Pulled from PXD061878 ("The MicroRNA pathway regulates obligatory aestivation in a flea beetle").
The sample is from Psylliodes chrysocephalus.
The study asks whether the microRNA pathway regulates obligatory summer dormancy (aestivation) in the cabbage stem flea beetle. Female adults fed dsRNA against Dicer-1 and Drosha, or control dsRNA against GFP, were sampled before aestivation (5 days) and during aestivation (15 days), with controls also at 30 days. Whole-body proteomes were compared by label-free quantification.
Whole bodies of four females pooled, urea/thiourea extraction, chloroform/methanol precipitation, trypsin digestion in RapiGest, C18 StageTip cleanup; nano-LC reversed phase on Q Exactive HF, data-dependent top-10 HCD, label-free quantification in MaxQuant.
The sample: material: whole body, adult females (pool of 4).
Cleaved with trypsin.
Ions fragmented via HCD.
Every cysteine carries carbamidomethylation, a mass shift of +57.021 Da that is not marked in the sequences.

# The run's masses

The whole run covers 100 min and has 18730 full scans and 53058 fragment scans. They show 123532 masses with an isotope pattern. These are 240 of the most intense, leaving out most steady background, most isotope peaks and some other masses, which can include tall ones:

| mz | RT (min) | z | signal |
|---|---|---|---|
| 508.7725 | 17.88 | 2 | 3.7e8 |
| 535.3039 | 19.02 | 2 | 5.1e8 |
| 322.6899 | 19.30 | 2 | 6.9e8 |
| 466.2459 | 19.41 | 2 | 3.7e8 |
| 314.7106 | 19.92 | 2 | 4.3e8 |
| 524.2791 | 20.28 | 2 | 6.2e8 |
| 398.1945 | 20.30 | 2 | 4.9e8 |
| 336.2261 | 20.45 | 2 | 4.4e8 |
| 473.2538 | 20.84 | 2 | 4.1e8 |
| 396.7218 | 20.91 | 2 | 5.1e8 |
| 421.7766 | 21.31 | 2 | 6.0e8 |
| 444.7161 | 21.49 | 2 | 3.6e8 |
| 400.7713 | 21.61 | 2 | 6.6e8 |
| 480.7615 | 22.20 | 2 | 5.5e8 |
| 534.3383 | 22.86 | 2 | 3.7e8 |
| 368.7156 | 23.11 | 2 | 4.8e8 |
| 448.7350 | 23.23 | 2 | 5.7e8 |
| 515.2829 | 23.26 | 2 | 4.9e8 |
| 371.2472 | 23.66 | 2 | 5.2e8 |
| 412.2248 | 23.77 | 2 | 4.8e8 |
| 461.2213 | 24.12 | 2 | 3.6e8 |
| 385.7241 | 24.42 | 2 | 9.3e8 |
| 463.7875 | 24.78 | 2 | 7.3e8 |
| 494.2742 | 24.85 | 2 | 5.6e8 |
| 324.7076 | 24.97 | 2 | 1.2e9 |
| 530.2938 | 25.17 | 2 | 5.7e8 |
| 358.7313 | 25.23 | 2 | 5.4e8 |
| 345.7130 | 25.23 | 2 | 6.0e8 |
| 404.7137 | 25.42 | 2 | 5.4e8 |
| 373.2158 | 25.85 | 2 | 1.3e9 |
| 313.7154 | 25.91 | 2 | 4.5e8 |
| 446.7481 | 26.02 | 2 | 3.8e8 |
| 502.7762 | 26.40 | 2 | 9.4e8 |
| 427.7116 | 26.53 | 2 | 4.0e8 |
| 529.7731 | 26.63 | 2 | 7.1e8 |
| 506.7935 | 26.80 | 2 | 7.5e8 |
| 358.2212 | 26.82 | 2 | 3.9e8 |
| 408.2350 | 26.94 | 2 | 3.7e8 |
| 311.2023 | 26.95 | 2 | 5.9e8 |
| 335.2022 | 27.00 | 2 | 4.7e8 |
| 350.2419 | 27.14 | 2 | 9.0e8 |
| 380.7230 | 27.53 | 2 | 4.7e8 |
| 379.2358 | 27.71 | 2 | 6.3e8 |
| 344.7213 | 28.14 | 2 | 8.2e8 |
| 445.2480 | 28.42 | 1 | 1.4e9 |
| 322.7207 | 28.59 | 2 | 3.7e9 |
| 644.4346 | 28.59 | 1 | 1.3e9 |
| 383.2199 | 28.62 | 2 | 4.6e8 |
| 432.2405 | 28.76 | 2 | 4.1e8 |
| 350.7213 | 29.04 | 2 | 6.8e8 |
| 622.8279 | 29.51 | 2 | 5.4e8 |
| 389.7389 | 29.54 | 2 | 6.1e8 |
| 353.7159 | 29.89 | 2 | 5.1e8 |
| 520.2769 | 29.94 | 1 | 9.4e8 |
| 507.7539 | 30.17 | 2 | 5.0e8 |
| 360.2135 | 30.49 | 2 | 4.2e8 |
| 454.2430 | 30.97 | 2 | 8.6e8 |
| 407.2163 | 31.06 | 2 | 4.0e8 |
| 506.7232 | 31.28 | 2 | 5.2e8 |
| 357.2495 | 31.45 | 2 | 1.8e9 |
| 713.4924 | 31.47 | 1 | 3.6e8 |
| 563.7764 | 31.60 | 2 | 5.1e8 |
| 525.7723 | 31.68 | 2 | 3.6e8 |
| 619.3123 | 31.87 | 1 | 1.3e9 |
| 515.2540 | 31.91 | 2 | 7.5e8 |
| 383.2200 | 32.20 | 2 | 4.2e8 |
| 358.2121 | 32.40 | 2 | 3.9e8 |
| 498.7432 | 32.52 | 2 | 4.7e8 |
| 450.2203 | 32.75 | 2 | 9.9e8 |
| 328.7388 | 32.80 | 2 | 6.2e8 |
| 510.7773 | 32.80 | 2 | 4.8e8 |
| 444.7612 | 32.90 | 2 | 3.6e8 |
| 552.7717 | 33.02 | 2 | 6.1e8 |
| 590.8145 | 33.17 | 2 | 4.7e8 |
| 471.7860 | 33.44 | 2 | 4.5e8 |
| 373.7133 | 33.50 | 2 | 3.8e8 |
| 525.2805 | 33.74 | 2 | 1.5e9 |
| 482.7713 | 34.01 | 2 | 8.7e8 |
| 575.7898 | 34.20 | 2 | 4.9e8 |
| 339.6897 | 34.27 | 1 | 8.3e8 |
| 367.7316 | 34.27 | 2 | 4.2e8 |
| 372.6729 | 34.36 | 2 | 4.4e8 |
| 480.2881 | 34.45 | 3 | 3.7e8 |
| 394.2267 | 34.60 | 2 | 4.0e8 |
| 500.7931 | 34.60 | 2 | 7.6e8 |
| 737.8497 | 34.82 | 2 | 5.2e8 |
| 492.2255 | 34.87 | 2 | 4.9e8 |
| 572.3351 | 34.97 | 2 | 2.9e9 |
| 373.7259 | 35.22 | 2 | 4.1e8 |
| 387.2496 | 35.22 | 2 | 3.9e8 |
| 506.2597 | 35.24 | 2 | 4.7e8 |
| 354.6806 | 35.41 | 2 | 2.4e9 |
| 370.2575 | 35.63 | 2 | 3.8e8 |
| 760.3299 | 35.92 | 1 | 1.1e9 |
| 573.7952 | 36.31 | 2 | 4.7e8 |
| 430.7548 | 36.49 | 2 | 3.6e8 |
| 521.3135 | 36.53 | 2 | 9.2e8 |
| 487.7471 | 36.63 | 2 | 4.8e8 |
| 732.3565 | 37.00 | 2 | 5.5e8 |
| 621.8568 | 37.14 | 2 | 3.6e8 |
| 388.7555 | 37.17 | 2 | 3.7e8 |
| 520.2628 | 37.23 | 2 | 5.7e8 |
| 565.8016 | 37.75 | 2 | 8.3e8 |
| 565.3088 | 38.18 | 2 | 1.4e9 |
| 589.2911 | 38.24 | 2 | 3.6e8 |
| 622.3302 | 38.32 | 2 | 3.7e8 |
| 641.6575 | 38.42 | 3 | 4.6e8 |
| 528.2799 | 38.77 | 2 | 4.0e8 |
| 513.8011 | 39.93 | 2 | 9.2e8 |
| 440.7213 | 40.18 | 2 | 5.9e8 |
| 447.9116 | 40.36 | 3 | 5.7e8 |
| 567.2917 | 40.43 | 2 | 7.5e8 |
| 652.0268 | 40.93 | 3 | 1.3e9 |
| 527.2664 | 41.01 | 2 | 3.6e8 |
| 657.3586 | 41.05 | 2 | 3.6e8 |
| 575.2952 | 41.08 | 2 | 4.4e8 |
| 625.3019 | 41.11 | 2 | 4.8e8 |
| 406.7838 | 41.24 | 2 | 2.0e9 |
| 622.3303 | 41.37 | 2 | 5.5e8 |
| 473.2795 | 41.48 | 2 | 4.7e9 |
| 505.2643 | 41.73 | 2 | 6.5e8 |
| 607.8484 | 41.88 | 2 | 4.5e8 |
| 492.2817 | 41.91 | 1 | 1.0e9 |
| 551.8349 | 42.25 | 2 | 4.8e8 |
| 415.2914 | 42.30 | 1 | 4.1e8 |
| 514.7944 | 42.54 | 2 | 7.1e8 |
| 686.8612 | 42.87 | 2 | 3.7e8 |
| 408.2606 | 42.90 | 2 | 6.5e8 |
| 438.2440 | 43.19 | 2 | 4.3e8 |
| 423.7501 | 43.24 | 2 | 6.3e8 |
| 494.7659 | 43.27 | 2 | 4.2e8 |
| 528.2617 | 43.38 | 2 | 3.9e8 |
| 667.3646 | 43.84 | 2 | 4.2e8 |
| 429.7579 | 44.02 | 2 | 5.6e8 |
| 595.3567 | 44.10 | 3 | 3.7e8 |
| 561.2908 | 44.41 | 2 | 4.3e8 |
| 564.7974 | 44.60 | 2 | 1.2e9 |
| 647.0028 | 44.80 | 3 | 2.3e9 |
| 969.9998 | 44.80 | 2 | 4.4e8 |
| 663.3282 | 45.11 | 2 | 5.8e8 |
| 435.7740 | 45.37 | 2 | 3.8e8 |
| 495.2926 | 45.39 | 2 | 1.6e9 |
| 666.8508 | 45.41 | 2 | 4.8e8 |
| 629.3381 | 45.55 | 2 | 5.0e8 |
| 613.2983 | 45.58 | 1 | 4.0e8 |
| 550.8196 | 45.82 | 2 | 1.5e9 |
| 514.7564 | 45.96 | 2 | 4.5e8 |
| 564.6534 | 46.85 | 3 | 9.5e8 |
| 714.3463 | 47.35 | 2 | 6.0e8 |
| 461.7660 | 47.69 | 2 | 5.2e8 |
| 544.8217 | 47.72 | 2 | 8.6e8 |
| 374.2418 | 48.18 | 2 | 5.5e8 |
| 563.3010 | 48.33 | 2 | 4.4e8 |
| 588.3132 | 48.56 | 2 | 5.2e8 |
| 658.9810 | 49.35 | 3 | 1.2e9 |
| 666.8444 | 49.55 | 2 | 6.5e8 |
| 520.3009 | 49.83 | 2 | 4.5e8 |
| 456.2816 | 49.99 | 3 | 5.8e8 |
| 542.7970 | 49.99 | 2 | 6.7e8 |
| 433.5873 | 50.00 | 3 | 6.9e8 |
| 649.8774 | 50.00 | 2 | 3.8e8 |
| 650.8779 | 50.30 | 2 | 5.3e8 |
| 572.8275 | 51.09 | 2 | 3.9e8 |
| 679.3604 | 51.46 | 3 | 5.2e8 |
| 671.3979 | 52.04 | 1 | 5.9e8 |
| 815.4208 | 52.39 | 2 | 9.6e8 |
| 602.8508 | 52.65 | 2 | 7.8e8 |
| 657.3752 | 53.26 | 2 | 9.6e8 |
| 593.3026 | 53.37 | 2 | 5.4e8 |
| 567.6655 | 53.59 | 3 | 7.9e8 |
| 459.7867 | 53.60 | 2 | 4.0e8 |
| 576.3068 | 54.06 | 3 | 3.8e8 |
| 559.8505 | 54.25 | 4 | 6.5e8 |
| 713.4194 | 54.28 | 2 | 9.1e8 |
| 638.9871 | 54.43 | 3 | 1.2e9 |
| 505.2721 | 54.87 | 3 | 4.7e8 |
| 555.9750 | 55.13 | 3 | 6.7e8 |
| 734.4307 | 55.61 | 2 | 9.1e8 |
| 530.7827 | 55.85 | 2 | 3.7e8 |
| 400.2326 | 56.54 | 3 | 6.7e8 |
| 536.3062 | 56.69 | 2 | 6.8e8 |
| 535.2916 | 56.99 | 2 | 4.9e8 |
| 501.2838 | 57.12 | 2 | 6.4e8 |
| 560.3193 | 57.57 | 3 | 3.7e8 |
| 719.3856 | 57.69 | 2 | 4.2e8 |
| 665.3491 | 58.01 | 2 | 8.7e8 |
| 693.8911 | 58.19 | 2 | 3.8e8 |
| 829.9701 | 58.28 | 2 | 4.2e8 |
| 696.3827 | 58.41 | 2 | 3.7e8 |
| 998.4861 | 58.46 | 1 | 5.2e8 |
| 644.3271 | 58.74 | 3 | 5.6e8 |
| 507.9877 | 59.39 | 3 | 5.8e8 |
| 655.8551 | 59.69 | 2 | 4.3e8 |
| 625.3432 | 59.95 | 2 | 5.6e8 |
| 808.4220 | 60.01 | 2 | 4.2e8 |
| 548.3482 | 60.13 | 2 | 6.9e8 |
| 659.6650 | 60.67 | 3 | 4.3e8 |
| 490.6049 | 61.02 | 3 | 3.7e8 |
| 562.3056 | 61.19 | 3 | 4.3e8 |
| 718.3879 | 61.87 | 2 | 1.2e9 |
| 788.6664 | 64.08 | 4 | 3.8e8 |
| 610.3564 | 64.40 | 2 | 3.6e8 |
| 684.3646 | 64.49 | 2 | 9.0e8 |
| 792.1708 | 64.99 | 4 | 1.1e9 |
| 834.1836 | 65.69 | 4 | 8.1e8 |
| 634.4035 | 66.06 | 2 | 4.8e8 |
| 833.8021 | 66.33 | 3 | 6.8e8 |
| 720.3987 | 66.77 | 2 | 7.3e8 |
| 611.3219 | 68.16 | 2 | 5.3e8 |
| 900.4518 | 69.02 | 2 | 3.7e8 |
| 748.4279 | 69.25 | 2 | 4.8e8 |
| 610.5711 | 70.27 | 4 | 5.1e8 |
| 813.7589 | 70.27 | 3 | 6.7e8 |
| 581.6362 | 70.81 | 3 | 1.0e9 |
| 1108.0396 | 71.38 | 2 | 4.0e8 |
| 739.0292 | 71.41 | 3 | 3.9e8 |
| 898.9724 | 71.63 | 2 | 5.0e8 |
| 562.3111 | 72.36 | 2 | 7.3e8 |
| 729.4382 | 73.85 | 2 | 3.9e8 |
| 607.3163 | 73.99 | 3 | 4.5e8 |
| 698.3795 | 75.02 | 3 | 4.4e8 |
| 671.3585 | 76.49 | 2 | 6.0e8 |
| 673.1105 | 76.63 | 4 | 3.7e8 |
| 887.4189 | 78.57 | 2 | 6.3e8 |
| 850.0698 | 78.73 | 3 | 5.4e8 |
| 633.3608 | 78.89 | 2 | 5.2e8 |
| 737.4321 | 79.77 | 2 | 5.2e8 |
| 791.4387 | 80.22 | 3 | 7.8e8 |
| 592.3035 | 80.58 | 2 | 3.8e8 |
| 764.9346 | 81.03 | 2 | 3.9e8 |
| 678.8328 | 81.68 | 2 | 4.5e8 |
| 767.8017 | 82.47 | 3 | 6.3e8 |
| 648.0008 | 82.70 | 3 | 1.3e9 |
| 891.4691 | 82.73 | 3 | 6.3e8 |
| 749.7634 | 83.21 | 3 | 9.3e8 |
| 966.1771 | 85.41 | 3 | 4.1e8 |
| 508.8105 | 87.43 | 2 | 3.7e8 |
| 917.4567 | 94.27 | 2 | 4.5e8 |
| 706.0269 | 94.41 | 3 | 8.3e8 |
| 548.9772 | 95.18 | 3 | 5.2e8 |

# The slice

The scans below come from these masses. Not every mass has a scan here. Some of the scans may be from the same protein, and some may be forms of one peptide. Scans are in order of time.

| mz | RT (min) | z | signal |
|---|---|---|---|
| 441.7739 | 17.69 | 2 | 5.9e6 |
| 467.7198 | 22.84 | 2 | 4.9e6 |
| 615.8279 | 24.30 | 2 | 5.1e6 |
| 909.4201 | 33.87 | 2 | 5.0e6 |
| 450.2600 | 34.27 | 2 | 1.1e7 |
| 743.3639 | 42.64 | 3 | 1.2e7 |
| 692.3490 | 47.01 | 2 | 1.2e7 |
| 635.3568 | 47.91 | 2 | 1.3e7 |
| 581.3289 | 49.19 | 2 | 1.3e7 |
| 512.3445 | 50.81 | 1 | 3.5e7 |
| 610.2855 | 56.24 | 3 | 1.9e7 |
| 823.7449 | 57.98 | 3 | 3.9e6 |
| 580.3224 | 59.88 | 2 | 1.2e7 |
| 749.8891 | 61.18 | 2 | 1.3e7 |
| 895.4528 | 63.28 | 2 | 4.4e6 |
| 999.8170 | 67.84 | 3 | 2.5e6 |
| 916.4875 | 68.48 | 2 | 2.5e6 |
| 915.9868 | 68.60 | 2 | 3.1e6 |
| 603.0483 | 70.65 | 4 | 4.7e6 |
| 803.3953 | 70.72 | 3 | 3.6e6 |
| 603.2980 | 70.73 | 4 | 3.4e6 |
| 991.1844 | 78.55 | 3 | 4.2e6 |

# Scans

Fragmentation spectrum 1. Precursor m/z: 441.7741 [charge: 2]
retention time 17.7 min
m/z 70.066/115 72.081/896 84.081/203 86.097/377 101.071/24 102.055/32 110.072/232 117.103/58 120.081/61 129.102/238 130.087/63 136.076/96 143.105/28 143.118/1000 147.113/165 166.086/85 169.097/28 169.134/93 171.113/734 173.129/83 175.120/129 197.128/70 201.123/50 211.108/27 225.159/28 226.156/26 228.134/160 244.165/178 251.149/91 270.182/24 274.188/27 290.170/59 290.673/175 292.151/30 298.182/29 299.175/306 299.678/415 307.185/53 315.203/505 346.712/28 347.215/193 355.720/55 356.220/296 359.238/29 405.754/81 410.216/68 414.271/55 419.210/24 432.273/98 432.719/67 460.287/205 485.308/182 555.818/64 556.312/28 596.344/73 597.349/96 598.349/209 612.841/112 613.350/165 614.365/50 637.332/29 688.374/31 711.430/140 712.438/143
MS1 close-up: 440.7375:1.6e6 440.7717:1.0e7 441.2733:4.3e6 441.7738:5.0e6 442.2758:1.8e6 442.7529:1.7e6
Potential peptides:
1) AVVQAVPAK (prob. 0.98)
Annotation: {"70.066": "imm. P", "72.081": "imm. V", "84.081": "imm. K-NH3", "101.071": "imm. Q", "129.102": "y1-H2O", "130.087": "y1-NH3", "143.118": "a2", "147.113": "y1", "169.097": "PA internal", "169.134": "VP-CO internal", "171.113": "b2", "197.128": "VP internal", "201.123": "y2-NH3", "228.134": "VQ internal", "270.182": "b3", "307.185": "y6++", "315.203": "y3", "414.271": "y4", "485.308": "y5", "596.344": "y6-NH3", "712.438": "y7"}

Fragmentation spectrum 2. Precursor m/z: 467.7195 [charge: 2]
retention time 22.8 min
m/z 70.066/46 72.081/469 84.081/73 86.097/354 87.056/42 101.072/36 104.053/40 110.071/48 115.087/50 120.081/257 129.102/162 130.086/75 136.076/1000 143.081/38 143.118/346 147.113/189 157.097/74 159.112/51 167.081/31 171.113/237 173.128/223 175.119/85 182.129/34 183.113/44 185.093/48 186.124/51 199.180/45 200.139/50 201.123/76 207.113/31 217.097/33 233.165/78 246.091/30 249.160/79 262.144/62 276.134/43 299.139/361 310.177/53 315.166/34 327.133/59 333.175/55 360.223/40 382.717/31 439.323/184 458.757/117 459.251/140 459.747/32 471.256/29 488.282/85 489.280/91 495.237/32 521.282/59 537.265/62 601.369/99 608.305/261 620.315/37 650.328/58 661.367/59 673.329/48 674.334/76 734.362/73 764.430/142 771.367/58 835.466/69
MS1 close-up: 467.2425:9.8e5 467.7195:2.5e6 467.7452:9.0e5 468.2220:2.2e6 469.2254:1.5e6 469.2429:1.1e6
Potential peptides:
1) YYAGFADK (prob. 0.99)
Annotation: {"84.081": "imm. K-NH3", "120.081": "imm. F", "129.102": "y1-H2O", "130.086": "y1-NH3", "136.076": "imm. Y", "147.113": "y1", "262.144": "y2", "276.134": "AGF internal", "299.139": "a2", "315.166": "y3-H2O", "327.133": "b2", "333.175": "y3", "537.265": "y5", "608.305": "y6", "771.367": "y7"}

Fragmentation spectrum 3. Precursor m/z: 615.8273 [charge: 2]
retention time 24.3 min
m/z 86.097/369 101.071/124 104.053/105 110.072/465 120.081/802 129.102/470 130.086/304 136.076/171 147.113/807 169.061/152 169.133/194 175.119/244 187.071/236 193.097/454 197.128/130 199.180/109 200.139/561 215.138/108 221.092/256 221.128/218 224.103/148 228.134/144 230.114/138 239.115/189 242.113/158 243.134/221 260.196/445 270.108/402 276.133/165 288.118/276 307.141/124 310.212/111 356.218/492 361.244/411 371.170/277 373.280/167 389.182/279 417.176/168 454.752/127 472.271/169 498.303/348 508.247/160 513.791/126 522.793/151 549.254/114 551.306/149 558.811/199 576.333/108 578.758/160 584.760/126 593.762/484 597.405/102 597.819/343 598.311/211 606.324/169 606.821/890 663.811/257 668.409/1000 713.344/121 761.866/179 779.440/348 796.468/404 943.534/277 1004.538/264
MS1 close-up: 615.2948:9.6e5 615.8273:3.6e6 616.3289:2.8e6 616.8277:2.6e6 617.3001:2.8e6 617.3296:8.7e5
Potential peptides:
1) EGTFQGLHTLK (prob. 0.99)
Annotation: {"86.097": "imm. L/I", "101.071": "imm. Q", "110.072": "imm. H", "120.081": "imm. F", "129.102": "y1-H2O", "130.086": "y1-NH3", "147.113": "y1", "169.061": "b2-H2O", "187.071": "b2", "197.128": "TL-H2O internal", "215.138": "TL internal", "239.115": "HT internal", "260.196": "y2", "270.108": "b3-H2O", "276.133": "FQ internal", "288.118": "b3", "361.244": "y3", "417.176": "b4-H2O", "472.271": "y8++", "498.303": "y4", "513.791": "y9-H2O++", "522.793": "y9++", "551.306": "y10++", "606.821": "prec-H2O++", "668.409": "y6", "779.440": "y7-NH3", "796.468": "y7", "943.534": "y8"}

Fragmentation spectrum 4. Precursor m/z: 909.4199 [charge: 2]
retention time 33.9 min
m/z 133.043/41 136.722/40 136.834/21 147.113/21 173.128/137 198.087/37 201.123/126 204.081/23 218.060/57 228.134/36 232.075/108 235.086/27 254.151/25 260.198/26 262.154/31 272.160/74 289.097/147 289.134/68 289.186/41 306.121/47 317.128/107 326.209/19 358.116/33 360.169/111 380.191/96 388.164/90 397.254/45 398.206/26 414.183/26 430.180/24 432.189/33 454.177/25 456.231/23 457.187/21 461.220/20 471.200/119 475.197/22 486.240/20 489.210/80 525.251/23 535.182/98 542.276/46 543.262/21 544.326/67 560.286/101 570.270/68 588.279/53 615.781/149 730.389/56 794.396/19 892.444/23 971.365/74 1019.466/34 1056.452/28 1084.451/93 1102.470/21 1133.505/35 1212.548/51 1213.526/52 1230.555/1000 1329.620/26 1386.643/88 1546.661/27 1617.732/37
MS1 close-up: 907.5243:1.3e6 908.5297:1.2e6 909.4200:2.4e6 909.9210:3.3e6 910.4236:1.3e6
Potential peptides:
1) SIACGVPNCEGEFHLK (prob. 0.99)
Annotation: {"133.043": "imm. C(cam)", "147.113": "y1", "173.128": "a2", "201.123": "b2", "204.081": "AC-CO internal", "218.060": "CG internal", "232.075": "AC internal", "254.151": "b3-H2O", "260.198": "y2", "272.160": "b3", "289.097": "ACG internal", "317.128": "CGV internal", "388.164": "ACGV internal", "397.254": "y3", "414.183": "b4-H2O", "432.189": "b4", "461.220": "a5", "471.200": "b5-H2O", "489.210": "b5", "544.326": "y4", "560.286": "a6", "570.270": "b6-H2O", "588.279": "b6", "615.781": "y10++", "730.389": "y6", "1019.466": "y8", "1133.505": "y9", "1212.548": "y10-H2O", "1213.526": "y10-NH3", "1230.555": "y10", "1329.620": "y11", "1386.643": "y12", "1546.661": "y13", "1617.732": "y14"}

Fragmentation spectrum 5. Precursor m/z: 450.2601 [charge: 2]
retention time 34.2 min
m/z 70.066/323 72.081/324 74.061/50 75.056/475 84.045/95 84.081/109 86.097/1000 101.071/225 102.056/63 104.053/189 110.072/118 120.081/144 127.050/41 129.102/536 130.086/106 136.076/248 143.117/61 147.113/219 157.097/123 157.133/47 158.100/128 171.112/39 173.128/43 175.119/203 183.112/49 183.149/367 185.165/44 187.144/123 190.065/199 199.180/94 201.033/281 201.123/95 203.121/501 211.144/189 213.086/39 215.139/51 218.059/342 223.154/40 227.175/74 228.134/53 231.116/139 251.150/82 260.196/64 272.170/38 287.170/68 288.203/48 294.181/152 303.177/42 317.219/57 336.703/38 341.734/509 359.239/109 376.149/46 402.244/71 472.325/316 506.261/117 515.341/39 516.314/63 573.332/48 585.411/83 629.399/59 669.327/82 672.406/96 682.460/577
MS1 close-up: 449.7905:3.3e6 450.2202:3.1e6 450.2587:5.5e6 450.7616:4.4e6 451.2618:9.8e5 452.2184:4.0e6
Potential peptides:
1) GCPILALR (prob. 0.99)
Annotation: {"70.066": "imm. P", "86.097": "imm. L/I", "175.119": "y1", "190.065": "a2", "218.059": "b2", "288.203": "y2", "341.734": "y6++", "359.239": "y3", "472.325": "y4", "585.411": "y5", "682.460": "y6"}

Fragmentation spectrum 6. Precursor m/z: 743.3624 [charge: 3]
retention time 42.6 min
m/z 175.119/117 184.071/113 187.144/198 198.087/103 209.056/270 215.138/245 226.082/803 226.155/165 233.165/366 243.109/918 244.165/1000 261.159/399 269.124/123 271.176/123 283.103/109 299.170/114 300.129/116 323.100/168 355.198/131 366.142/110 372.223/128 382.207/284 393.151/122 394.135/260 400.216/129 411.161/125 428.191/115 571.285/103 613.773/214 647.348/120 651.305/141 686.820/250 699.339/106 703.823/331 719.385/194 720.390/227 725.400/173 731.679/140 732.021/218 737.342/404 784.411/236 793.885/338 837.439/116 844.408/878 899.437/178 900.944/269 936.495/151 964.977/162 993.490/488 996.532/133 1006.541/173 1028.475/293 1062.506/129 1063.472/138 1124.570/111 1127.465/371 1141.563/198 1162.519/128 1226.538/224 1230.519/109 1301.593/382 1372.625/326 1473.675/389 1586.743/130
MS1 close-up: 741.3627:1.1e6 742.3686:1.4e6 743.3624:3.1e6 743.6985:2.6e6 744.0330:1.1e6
Potential peptides:
1) NQGGAITLTACIEDHQFQPK (prob. 0.99)
Annotation: {"187.144": "IT-CO internal", "215.138": "IT internal", "226.082": "b2-NH3", "226.155": "y2-H2O", "243.109": "b2", "244.165": "y2", "283.103": "b3-NH3", "299.170": "GGAI internal", "300.129": "b3", "355.198": "y3-NH3", "372.223": "y3", "411.161": "b5-NH3", "428.191": "b5", "571.285": "y9++", "647.348": "y5", "651.305": "y10++", "686.820": "y11++", "737.342": "y12++", "784.411": "y6", "793.885": "y13++", "844.408": "y14++", "899.437": "y7", "900.944": "y15++", "964.977": "y17++", "993.490": "y18++", "1028.475": "y8", "1141.563": "y9", "1301.593": "y10", "1372.625": "y11", "1473.675": "y12"}

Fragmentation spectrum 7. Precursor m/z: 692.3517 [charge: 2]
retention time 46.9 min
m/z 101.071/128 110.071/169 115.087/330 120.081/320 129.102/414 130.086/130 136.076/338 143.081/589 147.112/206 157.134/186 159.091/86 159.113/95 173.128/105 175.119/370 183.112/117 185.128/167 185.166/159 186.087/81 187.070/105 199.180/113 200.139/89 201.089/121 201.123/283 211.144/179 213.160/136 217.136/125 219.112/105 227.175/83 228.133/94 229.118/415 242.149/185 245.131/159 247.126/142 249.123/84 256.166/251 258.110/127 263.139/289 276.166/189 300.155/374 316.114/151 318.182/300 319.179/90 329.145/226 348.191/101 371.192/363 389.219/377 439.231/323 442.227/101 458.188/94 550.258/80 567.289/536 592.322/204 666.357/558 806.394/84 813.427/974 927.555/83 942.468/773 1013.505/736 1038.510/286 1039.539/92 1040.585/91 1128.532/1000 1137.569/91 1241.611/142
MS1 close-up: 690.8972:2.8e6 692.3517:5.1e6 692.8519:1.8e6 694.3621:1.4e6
Potential peptides:
1) AALDAEFVQYTR (prob. 0.99)
Annotation: {"101.071": "imm. Q", "115.087": "a2", "120.081": "imm. F", "136.076": "imm. Y", "143.081": "b2", "157.134": "AL-CO internal", "175.119": "y1", "185.128": "AL internal", "187.070": "DA internal", "200.139": "VQ-CO internal", "201.089": "AE internal", "201.123": "LD-CO internal", "228.133": "VQ internal", "229.118": "LD internal", "256.166": "b3", "276.166": "y2", "300.155": "ALD internal", "316.114": "DAE internal", "371.192": "b4", "439.231": "y3", "442.227": "b5", "550.258": "y4-NH3", "567.289": "y4", "666.357": "y5", "813.427": "y6", "942.468": "y7", "1013.505": "y8", "1128.532": "y9", "1241.611": "y10"}

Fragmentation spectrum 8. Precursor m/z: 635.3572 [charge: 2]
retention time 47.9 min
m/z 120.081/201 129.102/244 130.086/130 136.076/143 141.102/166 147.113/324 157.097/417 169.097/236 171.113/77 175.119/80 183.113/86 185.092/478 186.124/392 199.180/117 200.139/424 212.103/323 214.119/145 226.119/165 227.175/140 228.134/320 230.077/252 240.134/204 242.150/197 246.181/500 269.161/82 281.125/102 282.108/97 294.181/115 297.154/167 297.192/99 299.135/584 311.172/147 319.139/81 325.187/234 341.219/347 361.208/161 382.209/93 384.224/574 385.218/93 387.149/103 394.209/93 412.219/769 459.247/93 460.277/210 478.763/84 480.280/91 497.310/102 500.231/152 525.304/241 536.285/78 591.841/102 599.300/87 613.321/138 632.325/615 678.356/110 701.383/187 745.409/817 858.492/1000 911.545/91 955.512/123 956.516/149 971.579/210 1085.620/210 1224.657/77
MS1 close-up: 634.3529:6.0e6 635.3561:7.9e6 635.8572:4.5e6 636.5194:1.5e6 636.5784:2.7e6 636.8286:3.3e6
Potential peptides:
1) SPNIILGDVDVK (prob. 0.99)
Annotation: {"129.102": "y1-H2O", "130.086": "y1-NH3", "147.113": "y1", "157.097": "a2", "171.113": "LG internal", "185.092": "b2", "199.180": "II-CO internal", "200.139": "NI-CO internal", "212.103": "PN internal", "227.175": "II internal", "228.134": "NI internal", "246.181": "y2", "281.125": "b3-H2O", "282.108": "b3-NH3", "299.135": "b3", "325.187": "PNI internal", "341.219": "NII internal", "361.208": "y3", "384.224": "a4", "387.149": "GDVD internal", "394.209": "b4-H2O", "412.219": "b4", "460.277": "y4", "497.310": "a5", "525.304": "b5", "591.841": "y11++", "632.325": "y6", "745.409": "y7", "858.492": "y8", "971.579": "y9", "1085.620": "y10"}

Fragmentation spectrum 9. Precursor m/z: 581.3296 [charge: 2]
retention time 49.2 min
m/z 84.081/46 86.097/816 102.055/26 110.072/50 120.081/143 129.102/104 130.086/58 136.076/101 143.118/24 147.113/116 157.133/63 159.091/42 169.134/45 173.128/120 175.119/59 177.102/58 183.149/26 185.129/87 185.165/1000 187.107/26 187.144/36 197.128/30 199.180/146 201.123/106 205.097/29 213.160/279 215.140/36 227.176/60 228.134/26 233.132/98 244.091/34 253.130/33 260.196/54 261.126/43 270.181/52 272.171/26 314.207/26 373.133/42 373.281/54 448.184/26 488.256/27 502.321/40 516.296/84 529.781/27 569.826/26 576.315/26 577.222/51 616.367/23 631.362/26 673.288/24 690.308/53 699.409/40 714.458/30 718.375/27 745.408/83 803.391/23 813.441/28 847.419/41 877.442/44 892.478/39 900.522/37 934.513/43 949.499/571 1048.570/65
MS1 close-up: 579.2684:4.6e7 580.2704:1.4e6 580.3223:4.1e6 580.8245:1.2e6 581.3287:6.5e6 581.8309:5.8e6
Potential peptides:
1) LVGFNEEILK (prob. 0.99)
Annotation: {"84.081": "imm. K-NH3", "86.097": "imm. L/I", "102.055": "imm. E", "120.081": "imm. F", "129.102": "y1-H2O", "130.086": "y1-NH3", "147.113": "y1", "177.102": "GF-CO internal", "185.165": "a2", "199.180": "IL-CO internal", "205.097": "GF internal", "213.160": "b2", "227.176": "IL internal", "244.091": "NE internal", "260.196": "y2", "270.181": "b3", "373.133": "NEE internal", "373.281": "y3", "448.184": "GFNE internal", "502.321": "y4", "631.362": "y5", "745.408": "y6", "892.478": "y7", "949.499": "y8", "1048.570": "y9"}

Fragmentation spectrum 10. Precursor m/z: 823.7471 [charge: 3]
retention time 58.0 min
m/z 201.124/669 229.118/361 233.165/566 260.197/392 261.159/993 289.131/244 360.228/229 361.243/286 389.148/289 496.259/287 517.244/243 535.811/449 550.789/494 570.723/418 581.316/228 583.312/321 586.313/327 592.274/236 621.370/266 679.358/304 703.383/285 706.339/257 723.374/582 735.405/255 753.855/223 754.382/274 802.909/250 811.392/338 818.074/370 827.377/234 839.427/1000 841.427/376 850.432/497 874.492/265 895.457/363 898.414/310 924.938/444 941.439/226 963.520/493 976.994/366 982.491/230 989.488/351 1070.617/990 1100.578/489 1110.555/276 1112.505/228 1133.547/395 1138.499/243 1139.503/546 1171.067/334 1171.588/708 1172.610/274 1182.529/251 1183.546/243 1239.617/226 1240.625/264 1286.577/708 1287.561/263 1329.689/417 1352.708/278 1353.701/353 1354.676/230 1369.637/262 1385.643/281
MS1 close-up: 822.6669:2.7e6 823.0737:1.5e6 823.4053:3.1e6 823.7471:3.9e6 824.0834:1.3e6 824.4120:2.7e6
Potential peptides:
1) KCDIYFAVDSVAHIDNPYTLK (prob. 0.90)
Annotation: {"260.197": "y2", "289.131": "b2", "361.243": "y3", "389.148": "CDI internal", "517.244": "b4", "550.789": "y9++", "586.313": "y10++", "621.370": "y5", "679.358": "y12++", "735.405": "y6", "753.855": "b13++", "818.074": "prec-NH3+++", "827.377": "b6", "850.432": "y7", "895.457": "y16++", "898.414": "b7", "924.938": "b16++", "963.520": "y8", "976.994": "y17++", "1100.578": "y9", "1112.505": "b9", "1171.067": "y20++", "1171.588": "y10", "1182.529": "b10-NH3", "1369.637": "b12"}

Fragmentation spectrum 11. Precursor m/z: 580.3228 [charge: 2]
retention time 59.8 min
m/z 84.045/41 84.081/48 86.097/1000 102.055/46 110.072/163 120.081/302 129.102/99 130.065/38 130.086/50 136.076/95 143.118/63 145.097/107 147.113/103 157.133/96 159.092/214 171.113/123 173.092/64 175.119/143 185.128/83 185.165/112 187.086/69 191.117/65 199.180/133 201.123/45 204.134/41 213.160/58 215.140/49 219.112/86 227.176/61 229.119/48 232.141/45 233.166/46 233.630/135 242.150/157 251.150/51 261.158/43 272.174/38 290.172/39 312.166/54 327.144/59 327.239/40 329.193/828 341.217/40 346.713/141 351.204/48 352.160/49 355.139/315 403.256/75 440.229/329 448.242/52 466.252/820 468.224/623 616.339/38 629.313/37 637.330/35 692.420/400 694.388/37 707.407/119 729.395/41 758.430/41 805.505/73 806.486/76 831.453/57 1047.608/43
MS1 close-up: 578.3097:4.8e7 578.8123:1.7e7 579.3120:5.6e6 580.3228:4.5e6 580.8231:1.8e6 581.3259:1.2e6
Potential peptides:
1) (-17.03)-QGWLLIHPGR (prob. 0.99)
Annotation: {"84.045": "a1", "86.097": "imm. L/I", "110.072": "imm. H", "159.092": "imm. W", "175.119": "y1", "199.180": "LL-CO internal", "227.176": "LL internal", "232.141": "y2", "251.150": "IH internal", "290.172": "y5++", "312.166": "y3-NH3", "327.144": "a3", "329.193": "y3", "346.713": "y6++", "355.139": "b3", "403.256": "y7++", "440.229": "a4", "448.242": "y4-H2O", "466.252": "y4", "468.224": "b4", "692.420": "y6", "694.388": "b6", "805.505": "y7", "831.453": "b7"}

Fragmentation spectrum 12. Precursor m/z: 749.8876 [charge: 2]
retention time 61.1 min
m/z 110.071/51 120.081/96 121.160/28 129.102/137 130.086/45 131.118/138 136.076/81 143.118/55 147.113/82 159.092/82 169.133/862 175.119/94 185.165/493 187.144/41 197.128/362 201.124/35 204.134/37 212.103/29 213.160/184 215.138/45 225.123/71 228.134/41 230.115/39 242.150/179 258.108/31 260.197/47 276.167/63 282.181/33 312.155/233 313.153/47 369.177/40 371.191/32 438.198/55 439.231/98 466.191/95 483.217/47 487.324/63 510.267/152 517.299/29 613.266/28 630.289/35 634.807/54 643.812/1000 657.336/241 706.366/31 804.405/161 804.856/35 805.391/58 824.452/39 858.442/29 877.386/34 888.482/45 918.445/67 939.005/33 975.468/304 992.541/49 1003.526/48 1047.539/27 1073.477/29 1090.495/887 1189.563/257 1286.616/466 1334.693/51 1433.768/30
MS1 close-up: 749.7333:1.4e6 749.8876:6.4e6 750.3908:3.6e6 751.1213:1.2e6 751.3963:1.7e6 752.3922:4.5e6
Potential peptides:
1) VIPVDGNFFAYTR (prob. 0.99)
Annotation: {"120.081": "imm. F", "136.076": "imm. Y", "169.133": "PV-CO internal", "175.119": "y1", "185.165": "a2", "197.128": "PV internal", "213.160": "b2", "276.167": "y2", "312.155": "PVD internal", "369.177": "PVDG internal", "439.231": "y3", "483.217": "PVDGN internal", "510.267": "y4", "630.289": "PVDGNF internal", "634.807": "y11-H2O++", "643.812": "y11++", "657.336": "y5", "804.405": "y6", "918.445": "y7", "975.468": "y8", "1073.477": "y9-NH3", "1090.495": "y9", "1189.563": "y10", "1286.616": "y11"}

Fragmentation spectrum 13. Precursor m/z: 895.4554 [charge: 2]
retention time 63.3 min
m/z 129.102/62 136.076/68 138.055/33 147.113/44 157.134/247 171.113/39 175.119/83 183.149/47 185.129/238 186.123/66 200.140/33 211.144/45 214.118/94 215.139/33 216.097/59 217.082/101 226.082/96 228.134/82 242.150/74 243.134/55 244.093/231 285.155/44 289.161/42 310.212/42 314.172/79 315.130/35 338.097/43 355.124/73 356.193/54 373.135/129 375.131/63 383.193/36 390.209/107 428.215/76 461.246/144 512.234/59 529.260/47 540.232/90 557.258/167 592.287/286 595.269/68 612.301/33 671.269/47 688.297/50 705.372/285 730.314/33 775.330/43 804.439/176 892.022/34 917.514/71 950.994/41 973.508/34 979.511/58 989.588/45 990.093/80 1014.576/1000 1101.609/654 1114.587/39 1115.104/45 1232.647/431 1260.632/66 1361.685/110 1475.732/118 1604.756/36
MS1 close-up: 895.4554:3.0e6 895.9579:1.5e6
Potential peptides: unknown
Several fragments fit a peptide of similar m/z: ALENEMSPIVIMATNR/2 at m/z 894.95, with y1 175.119, b2 185.129, y2 289.161, b3 314.172, y3 390.209, b4 428.215, y4 461.246, b5 557.258, y5 592.287, b6 688.297, y6 705.372, b7 775.330, y7 804.439, y9 1014.576, y10 1101.609, y11 1232.647, y12 1361.685, y13 1475.732

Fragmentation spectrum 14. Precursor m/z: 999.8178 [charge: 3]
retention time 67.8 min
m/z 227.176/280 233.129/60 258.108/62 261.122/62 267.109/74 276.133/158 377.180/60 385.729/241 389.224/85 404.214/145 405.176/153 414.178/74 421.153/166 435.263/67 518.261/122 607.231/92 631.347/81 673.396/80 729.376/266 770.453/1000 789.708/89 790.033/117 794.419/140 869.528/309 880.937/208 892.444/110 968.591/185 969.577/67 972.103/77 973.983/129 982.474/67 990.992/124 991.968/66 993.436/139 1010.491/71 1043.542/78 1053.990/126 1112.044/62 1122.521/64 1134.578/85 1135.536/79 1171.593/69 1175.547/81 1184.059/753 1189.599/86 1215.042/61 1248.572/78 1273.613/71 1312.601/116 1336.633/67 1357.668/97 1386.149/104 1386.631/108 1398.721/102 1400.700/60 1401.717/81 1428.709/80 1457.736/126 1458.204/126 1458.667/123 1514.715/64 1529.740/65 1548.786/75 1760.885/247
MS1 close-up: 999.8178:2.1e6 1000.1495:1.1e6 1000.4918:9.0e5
Potential peptides:
1) ILFGAEPYCWPDATLENKYPEVAEGK (prob. 0.99)
Annotation: {"227.176": "b2", "258.108": "GAE internal", "276.133": "FGA internal", "404.214": "y4", "405.176": "FGAE internal", "421.153": "PYC internal", "518.261": "KYPE internal", "607.231": "PYCW internal", "631.347": "b6", "729.376": "y7", "880.937": "y16++", "892.444": "y8", "973.983": "y17++", "1053.990": "y18++", "1134.578": "y10", "1135.536": "y19++", "1175.547": "y20-NH3++", "1184.059": "y20++", "1248.572": "y21++", "1312.601": "y23++", "1386.149": "y24++", "1548.786": "y14", "1760.885": "y16"}

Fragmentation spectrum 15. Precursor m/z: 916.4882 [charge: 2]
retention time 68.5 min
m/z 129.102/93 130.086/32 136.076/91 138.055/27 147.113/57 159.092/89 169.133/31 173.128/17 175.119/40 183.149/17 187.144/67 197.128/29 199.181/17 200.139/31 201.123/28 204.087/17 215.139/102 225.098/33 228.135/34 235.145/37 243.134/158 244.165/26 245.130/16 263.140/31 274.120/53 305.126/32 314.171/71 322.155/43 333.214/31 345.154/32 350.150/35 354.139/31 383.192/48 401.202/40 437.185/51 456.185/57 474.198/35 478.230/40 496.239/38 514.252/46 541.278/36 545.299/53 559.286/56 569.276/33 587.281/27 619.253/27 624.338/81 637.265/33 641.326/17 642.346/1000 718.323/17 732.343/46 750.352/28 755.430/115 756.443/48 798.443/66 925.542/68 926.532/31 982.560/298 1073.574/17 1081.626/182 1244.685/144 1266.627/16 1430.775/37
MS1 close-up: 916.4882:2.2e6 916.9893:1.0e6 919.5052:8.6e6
Potential peptides:
1) IEASWYVGGIIPPDSVK picked at isotope +1 (prob. 0.99)
Annotation: {"129.102": "y1-H2O", "130.086": "y1-NH3", "136.076": "imm. Y", "147.113": "y1", "159.092": "imm. W", "215.139": "a2", "228.135": "GGI internal", "235.145": "YV-CO internal", "243.134": "b2", "263.140": "YV internal", "274.120": "SW internal", "314.171": "b3", "322.155": "WY-CO internal", "333.214": "y3", "345.154": "ASW internal", "350.150": "WY internal", "383.192": "b4-H2O", "401.202": "b4", "437.185": "SWY internal", "474.198": "EASW internal", "496.239": "PPDSV internal", "545.299": "y5", "559.286": "a5", "569.276": "b5-H2O", "587.281": "b5", "624.338": "y6-H2O", "642.346": "y6", "732.343": "b6-H2O", "750.352": "b6", "755.430": "y7", "925.542": "y9", "982.560": "y10", "1081.626": "y11", "1244.685": "y12", "1430.775": "y13"}

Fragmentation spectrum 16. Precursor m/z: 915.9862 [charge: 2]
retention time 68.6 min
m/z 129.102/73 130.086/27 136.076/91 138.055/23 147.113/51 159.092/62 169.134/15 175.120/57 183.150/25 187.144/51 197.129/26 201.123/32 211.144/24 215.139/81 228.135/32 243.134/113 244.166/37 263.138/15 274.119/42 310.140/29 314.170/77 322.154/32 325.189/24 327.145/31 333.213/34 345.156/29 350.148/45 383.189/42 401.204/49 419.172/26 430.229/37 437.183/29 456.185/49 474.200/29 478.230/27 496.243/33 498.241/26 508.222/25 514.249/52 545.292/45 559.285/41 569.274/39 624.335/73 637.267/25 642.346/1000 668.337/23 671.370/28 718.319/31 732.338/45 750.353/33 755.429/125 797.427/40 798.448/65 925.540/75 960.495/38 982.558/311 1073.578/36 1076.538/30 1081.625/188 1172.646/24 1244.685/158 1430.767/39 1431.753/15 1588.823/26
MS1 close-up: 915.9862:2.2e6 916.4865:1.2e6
Potential peptides:
1) IEASWYVGGIIPPDSVK (prob. 0.99)
Annotation: {"129.102": "y1-H2O", "130.086": "y1-NH3", "136.076": "imm. Y", "147.113": "y1", "159.092": "imm. W", "183.150": "IP-CO internal", "211.144": "IP internal", "215.139": "a2", "228.135": "GGI internal", "243.134": "b2", "263.138": "YV internal", "274.119": "SW internal", "310.140": "PPD internal", "314.170": "b3", "322.154": "WY-CO internal", "327.145": "ASW-H2O internal", "333.213": "y3", "345.156": "ASW internal", "350.148": "WY internal", "383.189": "b4-H2O", "401.204": "b4", "419.172": "SWY-H2O internal", "430.229": "y4-H2O", "437.183": "SWY internal", "474.200": "EASW internal", "496.243": "PPDSV internal", "508.222": "ASWY internal", "545.292": "y5", "569.274": "b5-H2O", "624.335": "y6-H2O", "642.346": "y6", "732.338": "b6-H2O", "750.353": "b6", "755.429": "y7", "925.540": "y9", "982.558": "y10", "1076.538": "b10", "1081.625": "y11", "1244.685": "y12", "1430.767": "y13", "1588.823": "y15"}

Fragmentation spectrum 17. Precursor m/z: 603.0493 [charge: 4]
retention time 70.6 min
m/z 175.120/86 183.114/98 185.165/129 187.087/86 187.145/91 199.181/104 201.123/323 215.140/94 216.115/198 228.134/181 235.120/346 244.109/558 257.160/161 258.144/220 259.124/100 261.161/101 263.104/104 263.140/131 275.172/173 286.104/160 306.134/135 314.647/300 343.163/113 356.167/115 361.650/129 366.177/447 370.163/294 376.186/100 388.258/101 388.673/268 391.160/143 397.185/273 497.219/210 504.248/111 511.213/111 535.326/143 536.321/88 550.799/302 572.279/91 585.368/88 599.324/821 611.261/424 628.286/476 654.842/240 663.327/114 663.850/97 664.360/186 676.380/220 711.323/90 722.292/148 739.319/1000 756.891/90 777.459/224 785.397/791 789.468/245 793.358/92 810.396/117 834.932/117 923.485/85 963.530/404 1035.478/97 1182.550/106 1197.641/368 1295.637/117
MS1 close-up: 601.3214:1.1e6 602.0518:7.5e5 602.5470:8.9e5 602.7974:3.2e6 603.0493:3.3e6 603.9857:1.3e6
Potential peptides:
1) DIHMNQVGWEPHWLEFLQK picked at isotope +2 (prob. 0.99)
Annotation: {"201.123": "a2", "216.115": "GW-CO internal", "228.134": "QV internal", "235.120": "PH internal", "244.109": "GW internal", "257.160": "y2-H2O", "258.144": "y2-NH3", "261.161": "FL internal", "275.172": "y2", "306.134": "b5++", "361.650": "b6-NH3++", "366.177": "b3", "370.163": "b6++", "388.258": "y3", "497.219": "b4", "511.213": "HMNQ internal", "535.326": "y4", "550.799": "y8++", "599.324": "y9++", "611.261": "b5", "654.842": "y10-H2O++", "663.327": "PHWLE internal", "663.850": "y10++", "664.360": "y5", "711.323": "a6", "722.292": "b6-NH3", "739.319": "b6", "756.891": "y11++", "777.459": "y6", "785.397": "y12++", "810.396": "PHWLEF internal", "834.932": "y13++", "963.530": "y7", "1197.641": "y9"}

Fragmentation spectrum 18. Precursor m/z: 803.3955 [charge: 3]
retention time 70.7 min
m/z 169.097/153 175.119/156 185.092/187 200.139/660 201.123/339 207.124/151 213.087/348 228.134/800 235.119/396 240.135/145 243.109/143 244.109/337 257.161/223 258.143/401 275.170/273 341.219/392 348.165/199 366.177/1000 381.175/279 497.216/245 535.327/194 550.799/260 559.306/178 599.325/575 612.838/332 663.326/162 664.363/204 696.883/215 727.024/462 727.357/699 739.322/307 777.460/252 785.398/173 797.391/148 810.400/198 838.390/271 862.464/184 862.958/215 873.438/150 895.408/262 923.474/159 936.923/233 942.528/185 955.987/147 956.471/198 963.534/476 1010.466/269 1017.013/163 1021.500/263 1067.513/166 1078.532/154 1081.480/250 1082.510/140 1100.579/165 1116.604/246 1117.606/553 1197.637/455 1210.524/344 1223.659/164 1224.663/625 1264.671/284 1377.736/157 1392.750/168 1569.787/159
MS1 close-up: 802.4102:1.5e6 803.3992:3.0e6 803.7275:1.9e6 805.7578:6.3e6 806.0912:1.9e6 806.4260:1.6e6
Potential peptides:
1) DIHMNQVGWEPHWLEFLQK picked at isotope +1 (prob. 0.99)
Annotation: {"200.139": "QV-CO internal", "201.123": "a2", "207.124": "PH-CO internal", "228.134": "QV internal", "235.119": "PH internal", "243.109": "NQ internal", "244.109": "GW internal", "257.161": "y2-H2O", "258.143": "y2-NH3", "275.170": "y2", "348.165": "b3-H2O", "366.177": "b3", "497.216": "b4", "535.327": "y4", "550.799": "y8++", "599.325": "y9++", "663.326": "PHWLE internal", "664.363": "y5", "727.024": "y17+++", "727.357": "y17+++ isotope", "739.322": "b6", "777.460": "y6", "785.398": "y12++", "797.391": "prec-NH3+++", "838.390": "b7", "895.408": "b8", "936.923": "b15++", "955.987": "y15++", "963.534": "y7", "1010.466": "b16++", "1021.500": "y16++", "1081.480": "b9", "1100.579": "y8", "1197.637": "y9", "1210.524": "b10", "1569.787": "y12"}

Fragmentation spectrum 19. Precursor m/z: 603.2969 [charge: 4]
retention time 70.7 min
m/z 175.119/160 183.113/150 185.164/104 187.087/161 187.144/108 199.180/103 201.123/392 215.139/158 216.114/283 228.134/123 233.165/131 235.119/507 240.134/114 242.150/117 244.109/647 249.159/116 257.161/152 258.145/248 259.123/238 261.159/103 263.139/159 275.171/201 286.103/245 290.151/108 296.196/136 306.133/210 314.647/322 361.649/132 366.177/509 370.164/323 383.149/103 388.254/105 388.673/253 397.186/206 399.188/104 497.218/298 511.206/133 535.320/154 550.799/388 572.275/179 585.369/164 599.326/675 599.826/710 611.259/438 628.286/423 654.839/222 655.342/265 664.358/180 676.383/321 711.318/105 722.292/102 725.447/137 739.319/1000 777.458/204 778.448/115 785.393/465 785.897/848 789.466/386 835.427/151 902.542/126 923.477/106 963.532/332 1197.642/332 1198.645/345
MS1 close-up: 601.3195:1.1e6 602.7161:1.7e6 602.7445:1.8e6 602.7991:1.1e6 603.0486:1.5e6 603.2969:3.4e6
Potential peptides:
1) DIHMNQVGWEPHWLEFLQK picked at isotope +3 (prob. 0.99)
Annotation: {"201.123": "a2", "216.114": "GW-CO internal", "228.134": "QV internal", "233.165": "FL-CO internal", "235.119": "PH internal", "242.150": "LQ internal", "244.109": "GW internal", "257.161": "y2-H2O", "258.145": "y2-NH3", "261.159": "FL internal", "275.171": "y2", "306.133": "b5++", "361.649": "b6-NH3++", "366.177": "b3", "370.164": "b6++", "383.149": "HMN internal", "388.254": "y3", "497.218": "b4", "511.206": "HMNQ internal", "535.320": "y4", "550.799": "y8++", "599.326": "y9++", "599.826": "y9++ isotope", "611.259": "b5", "654.839": "y10-H2O++", "655.342": "y10-NH3++", "664.358": "y5", "722.292": "b6-NH3", "739.319": "b6", "777.458": "y6", "785.393": "y12++", "785.897": "y12++ isotope", "963.532": "y7", "1197.642": "y9", "1198.645": "y9 isotope"}

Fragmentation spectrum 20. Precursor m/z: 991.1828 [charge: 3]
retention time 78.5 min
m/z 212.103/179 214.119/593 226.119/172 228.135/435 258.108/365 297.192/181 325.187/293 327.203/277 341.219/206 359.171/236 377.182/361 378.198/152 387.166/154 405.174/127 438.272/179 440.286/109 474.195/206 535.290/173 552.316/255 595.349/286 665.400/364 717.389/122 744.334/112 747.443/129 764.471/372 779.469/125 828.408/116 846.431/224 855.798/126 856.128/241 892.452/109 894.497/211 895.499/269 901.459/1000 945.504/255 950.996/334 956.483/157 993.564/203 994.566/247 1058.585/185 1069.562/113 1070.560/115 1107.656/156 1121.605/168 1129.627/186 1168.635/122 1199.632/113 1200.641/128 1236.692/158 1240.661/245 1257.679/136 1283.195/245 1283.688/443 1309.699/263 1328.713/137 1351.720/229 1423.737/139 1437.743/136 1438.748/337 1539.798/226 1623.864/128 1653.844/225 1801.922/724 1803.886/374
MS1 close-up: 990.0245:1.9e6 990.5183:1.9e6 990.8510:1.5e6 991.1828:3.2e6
Potential peptides:
1) EAGFPAGVLNIVPGFGDAGAALVENNKVDK picked at isotope +2 (prob. 0.60)
2) EAGFPAGVLN(+0.98)IVPGFGDAGAALVENNKVDK picked at isotope +1 (prob. 0.30)
Annotation for the first candidate: {"226.119": "PAG internal", "228.135": "AGV internal", "258.108": "b3", "325.187": "PAGV internal", "327.203": "VLN internal", "341.219": "LNI internal", "359.171": "PGFG internal", "377.182": "a4", "387.166": "b4-H2O", "405.174": "b4", "438.272": "PAGVL internal", "440.286": "VLNI internal", "474.195": "PGFGD internal", "552.316": "PAGVLN internal", "717.389": "y6", "828.408": "y7-H2O", "846.431": "y7", "892.452": "y18-H2O++", "901.459": "y18++", "945.504": "y8", "950.996": "y19++", "956.483": "b10", "1058.585": "y9", "1069.562": "b11", "1070.560": "b11 isotope", "1129.627": "y10", "1168.635": "b12", "1200.641": "y11", "1240.661": "y12-NH3", "1257.679": "y12", "1283.195": "y26++", "1283.688": "y26++ isotope", "1328.713": "y13", "1801.922": "y18"}

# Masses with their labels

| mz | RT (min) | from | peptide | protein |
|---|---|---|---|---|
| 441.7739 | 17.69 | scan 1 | AVVQAVPAK | Aldehyde dehydrogenase domain-containing protein (A0A9P0GJC4) |
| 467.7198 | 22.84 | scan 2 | YYAGFADK | Aldehyde dehydrogenase domain-containing protein (A0A9P0GJC4) |
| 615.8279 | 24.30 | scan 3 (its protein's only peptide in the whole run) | EGTFQGLHTLK | cox3 (rests on one peptide) |
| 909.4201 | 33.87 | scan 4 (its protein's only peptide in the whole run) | SIACGVPNCEGEFHLK | Uncharacterized protein (A0A9P0CZT7) (rests on one peptide) |
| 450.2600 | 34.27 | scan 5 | GCPILALR | 28S ribosomal protein S30, mitochondrial (A0A9P0GEA2) |
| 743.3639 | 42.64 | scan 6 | NQGGAITLTACIEDHQFQPK | F-actin-capping protein subunit alpha (A0A9P0CCM1) |
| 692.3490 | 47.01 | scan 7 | AALDAEFVQYTR | F-actin-capping protein subunit alpha (A0A9P0CCM1) |
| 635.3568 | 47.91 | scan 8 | SPNIILGDVDVK | Aldehyde dehydrogenase domain-containing protein (A0A9P0GJC4) |
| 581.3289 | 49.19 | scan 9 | LVGFNEEILK | 28S ribosomal protein S30, mitochondrial (A0A9P0GEA2) |
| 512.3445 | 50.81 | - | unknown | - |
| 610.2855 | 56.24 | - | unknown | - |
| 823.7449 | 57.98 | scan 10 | KCDIYFAVDSVAHIDNPYTLK | Fe2OG dioxygenase domain-containing protein (A0A9P0GJZ7) |
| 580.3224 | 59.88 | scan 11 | (-17.03)-QGWLLIHPGR | Fe2OG dioxygenase domain-containing protein (A0A9P0GJZ7) |
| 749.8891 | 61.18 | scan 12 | VIPVDGNFFAYTR | Aldehyde dehydrogenase domain-containing protein (A0A9P0GJC4) |
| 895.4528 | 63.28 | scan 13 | unknown | - |
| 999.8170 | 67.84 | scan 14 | ILFGAEPYCWPDATLENKYPEVAEGK | Fe2OG dioxygenase domain-containing protein (A0A9P0GJZ7) |
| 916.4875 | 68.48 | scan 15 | IEASWYVGGIIPPDSVK picked at isotope +1 | 28S ribosomal protein S30, mitochondrial (A0A9P0GEA2) |
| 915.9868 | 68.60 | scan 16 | IEASWYVGGIIPPDSVK | 28S ribosomal protein S30, mitochondrial (A0A9P0GEA2) |
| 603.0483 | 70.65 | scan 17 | DIHMNQVGWEPHWLEFLQK picked at isotope +2 | Fe2OG dioxygenase domain-containing protein (A0A9P0GJZ7) |
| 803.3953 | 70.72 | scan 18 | DIHMNQVGWEPHWLEFLQK picked at isotope +1 | Fe2OG dioxygenase domain-containing protein (A0A9P0GJZ7) |
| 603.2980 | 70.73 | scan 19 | DIHMNQVGWEPHWLEFLQK picked at isotope +3 | Fe2OG dioxygenase domain-containing protein (A0A9P0GJZ7) |
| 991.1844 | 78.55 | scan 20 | EAGFPAGVLNIVPGFGDAGAALVENNKVDK picked at isotope +2 (uncertain) | Aldehyde dehydrogenase domain-containing protein (A0A9P0GJC4) |

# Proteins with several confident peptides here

- Scans 1, 2, 8, 12 and 20: 5 peptides of Aldehyde dehydrogenase domain-containing protein (PSYICH_LOCUS13987, A0A9P0GJC4). These scans cover residues 144-151, 156-168, 223-252, 285-296 and 502-510 of its 512 residues.
- Scans 5, 9, 15 and 16: 3 peptides of 28S ribosomal protein S30, mitochondrial (PSYICH_LOCUS7034, A0A9P0GEA2). These scans cover residues 257-273, 298-305 and 472-481 of its 608 residues.
- Scans 6 and 7: 2 peptides of F-actin-capping protein subunit alpha (PSYICH_LOCUS2930, A0A9P0CCM1). These scans cover residues 147-158 and 172-191 of its 312 residues.
- Scans 10, 11, 14, 17, 18 and 19: 4 peptides of Fe2OG dioxygenase domain-containing protein (PSYICH_LOCUS13882, A0A9P0GJZ7). These scans cover residues 122-147, 377-397, 611-629 and 706-715 of its 739 residues.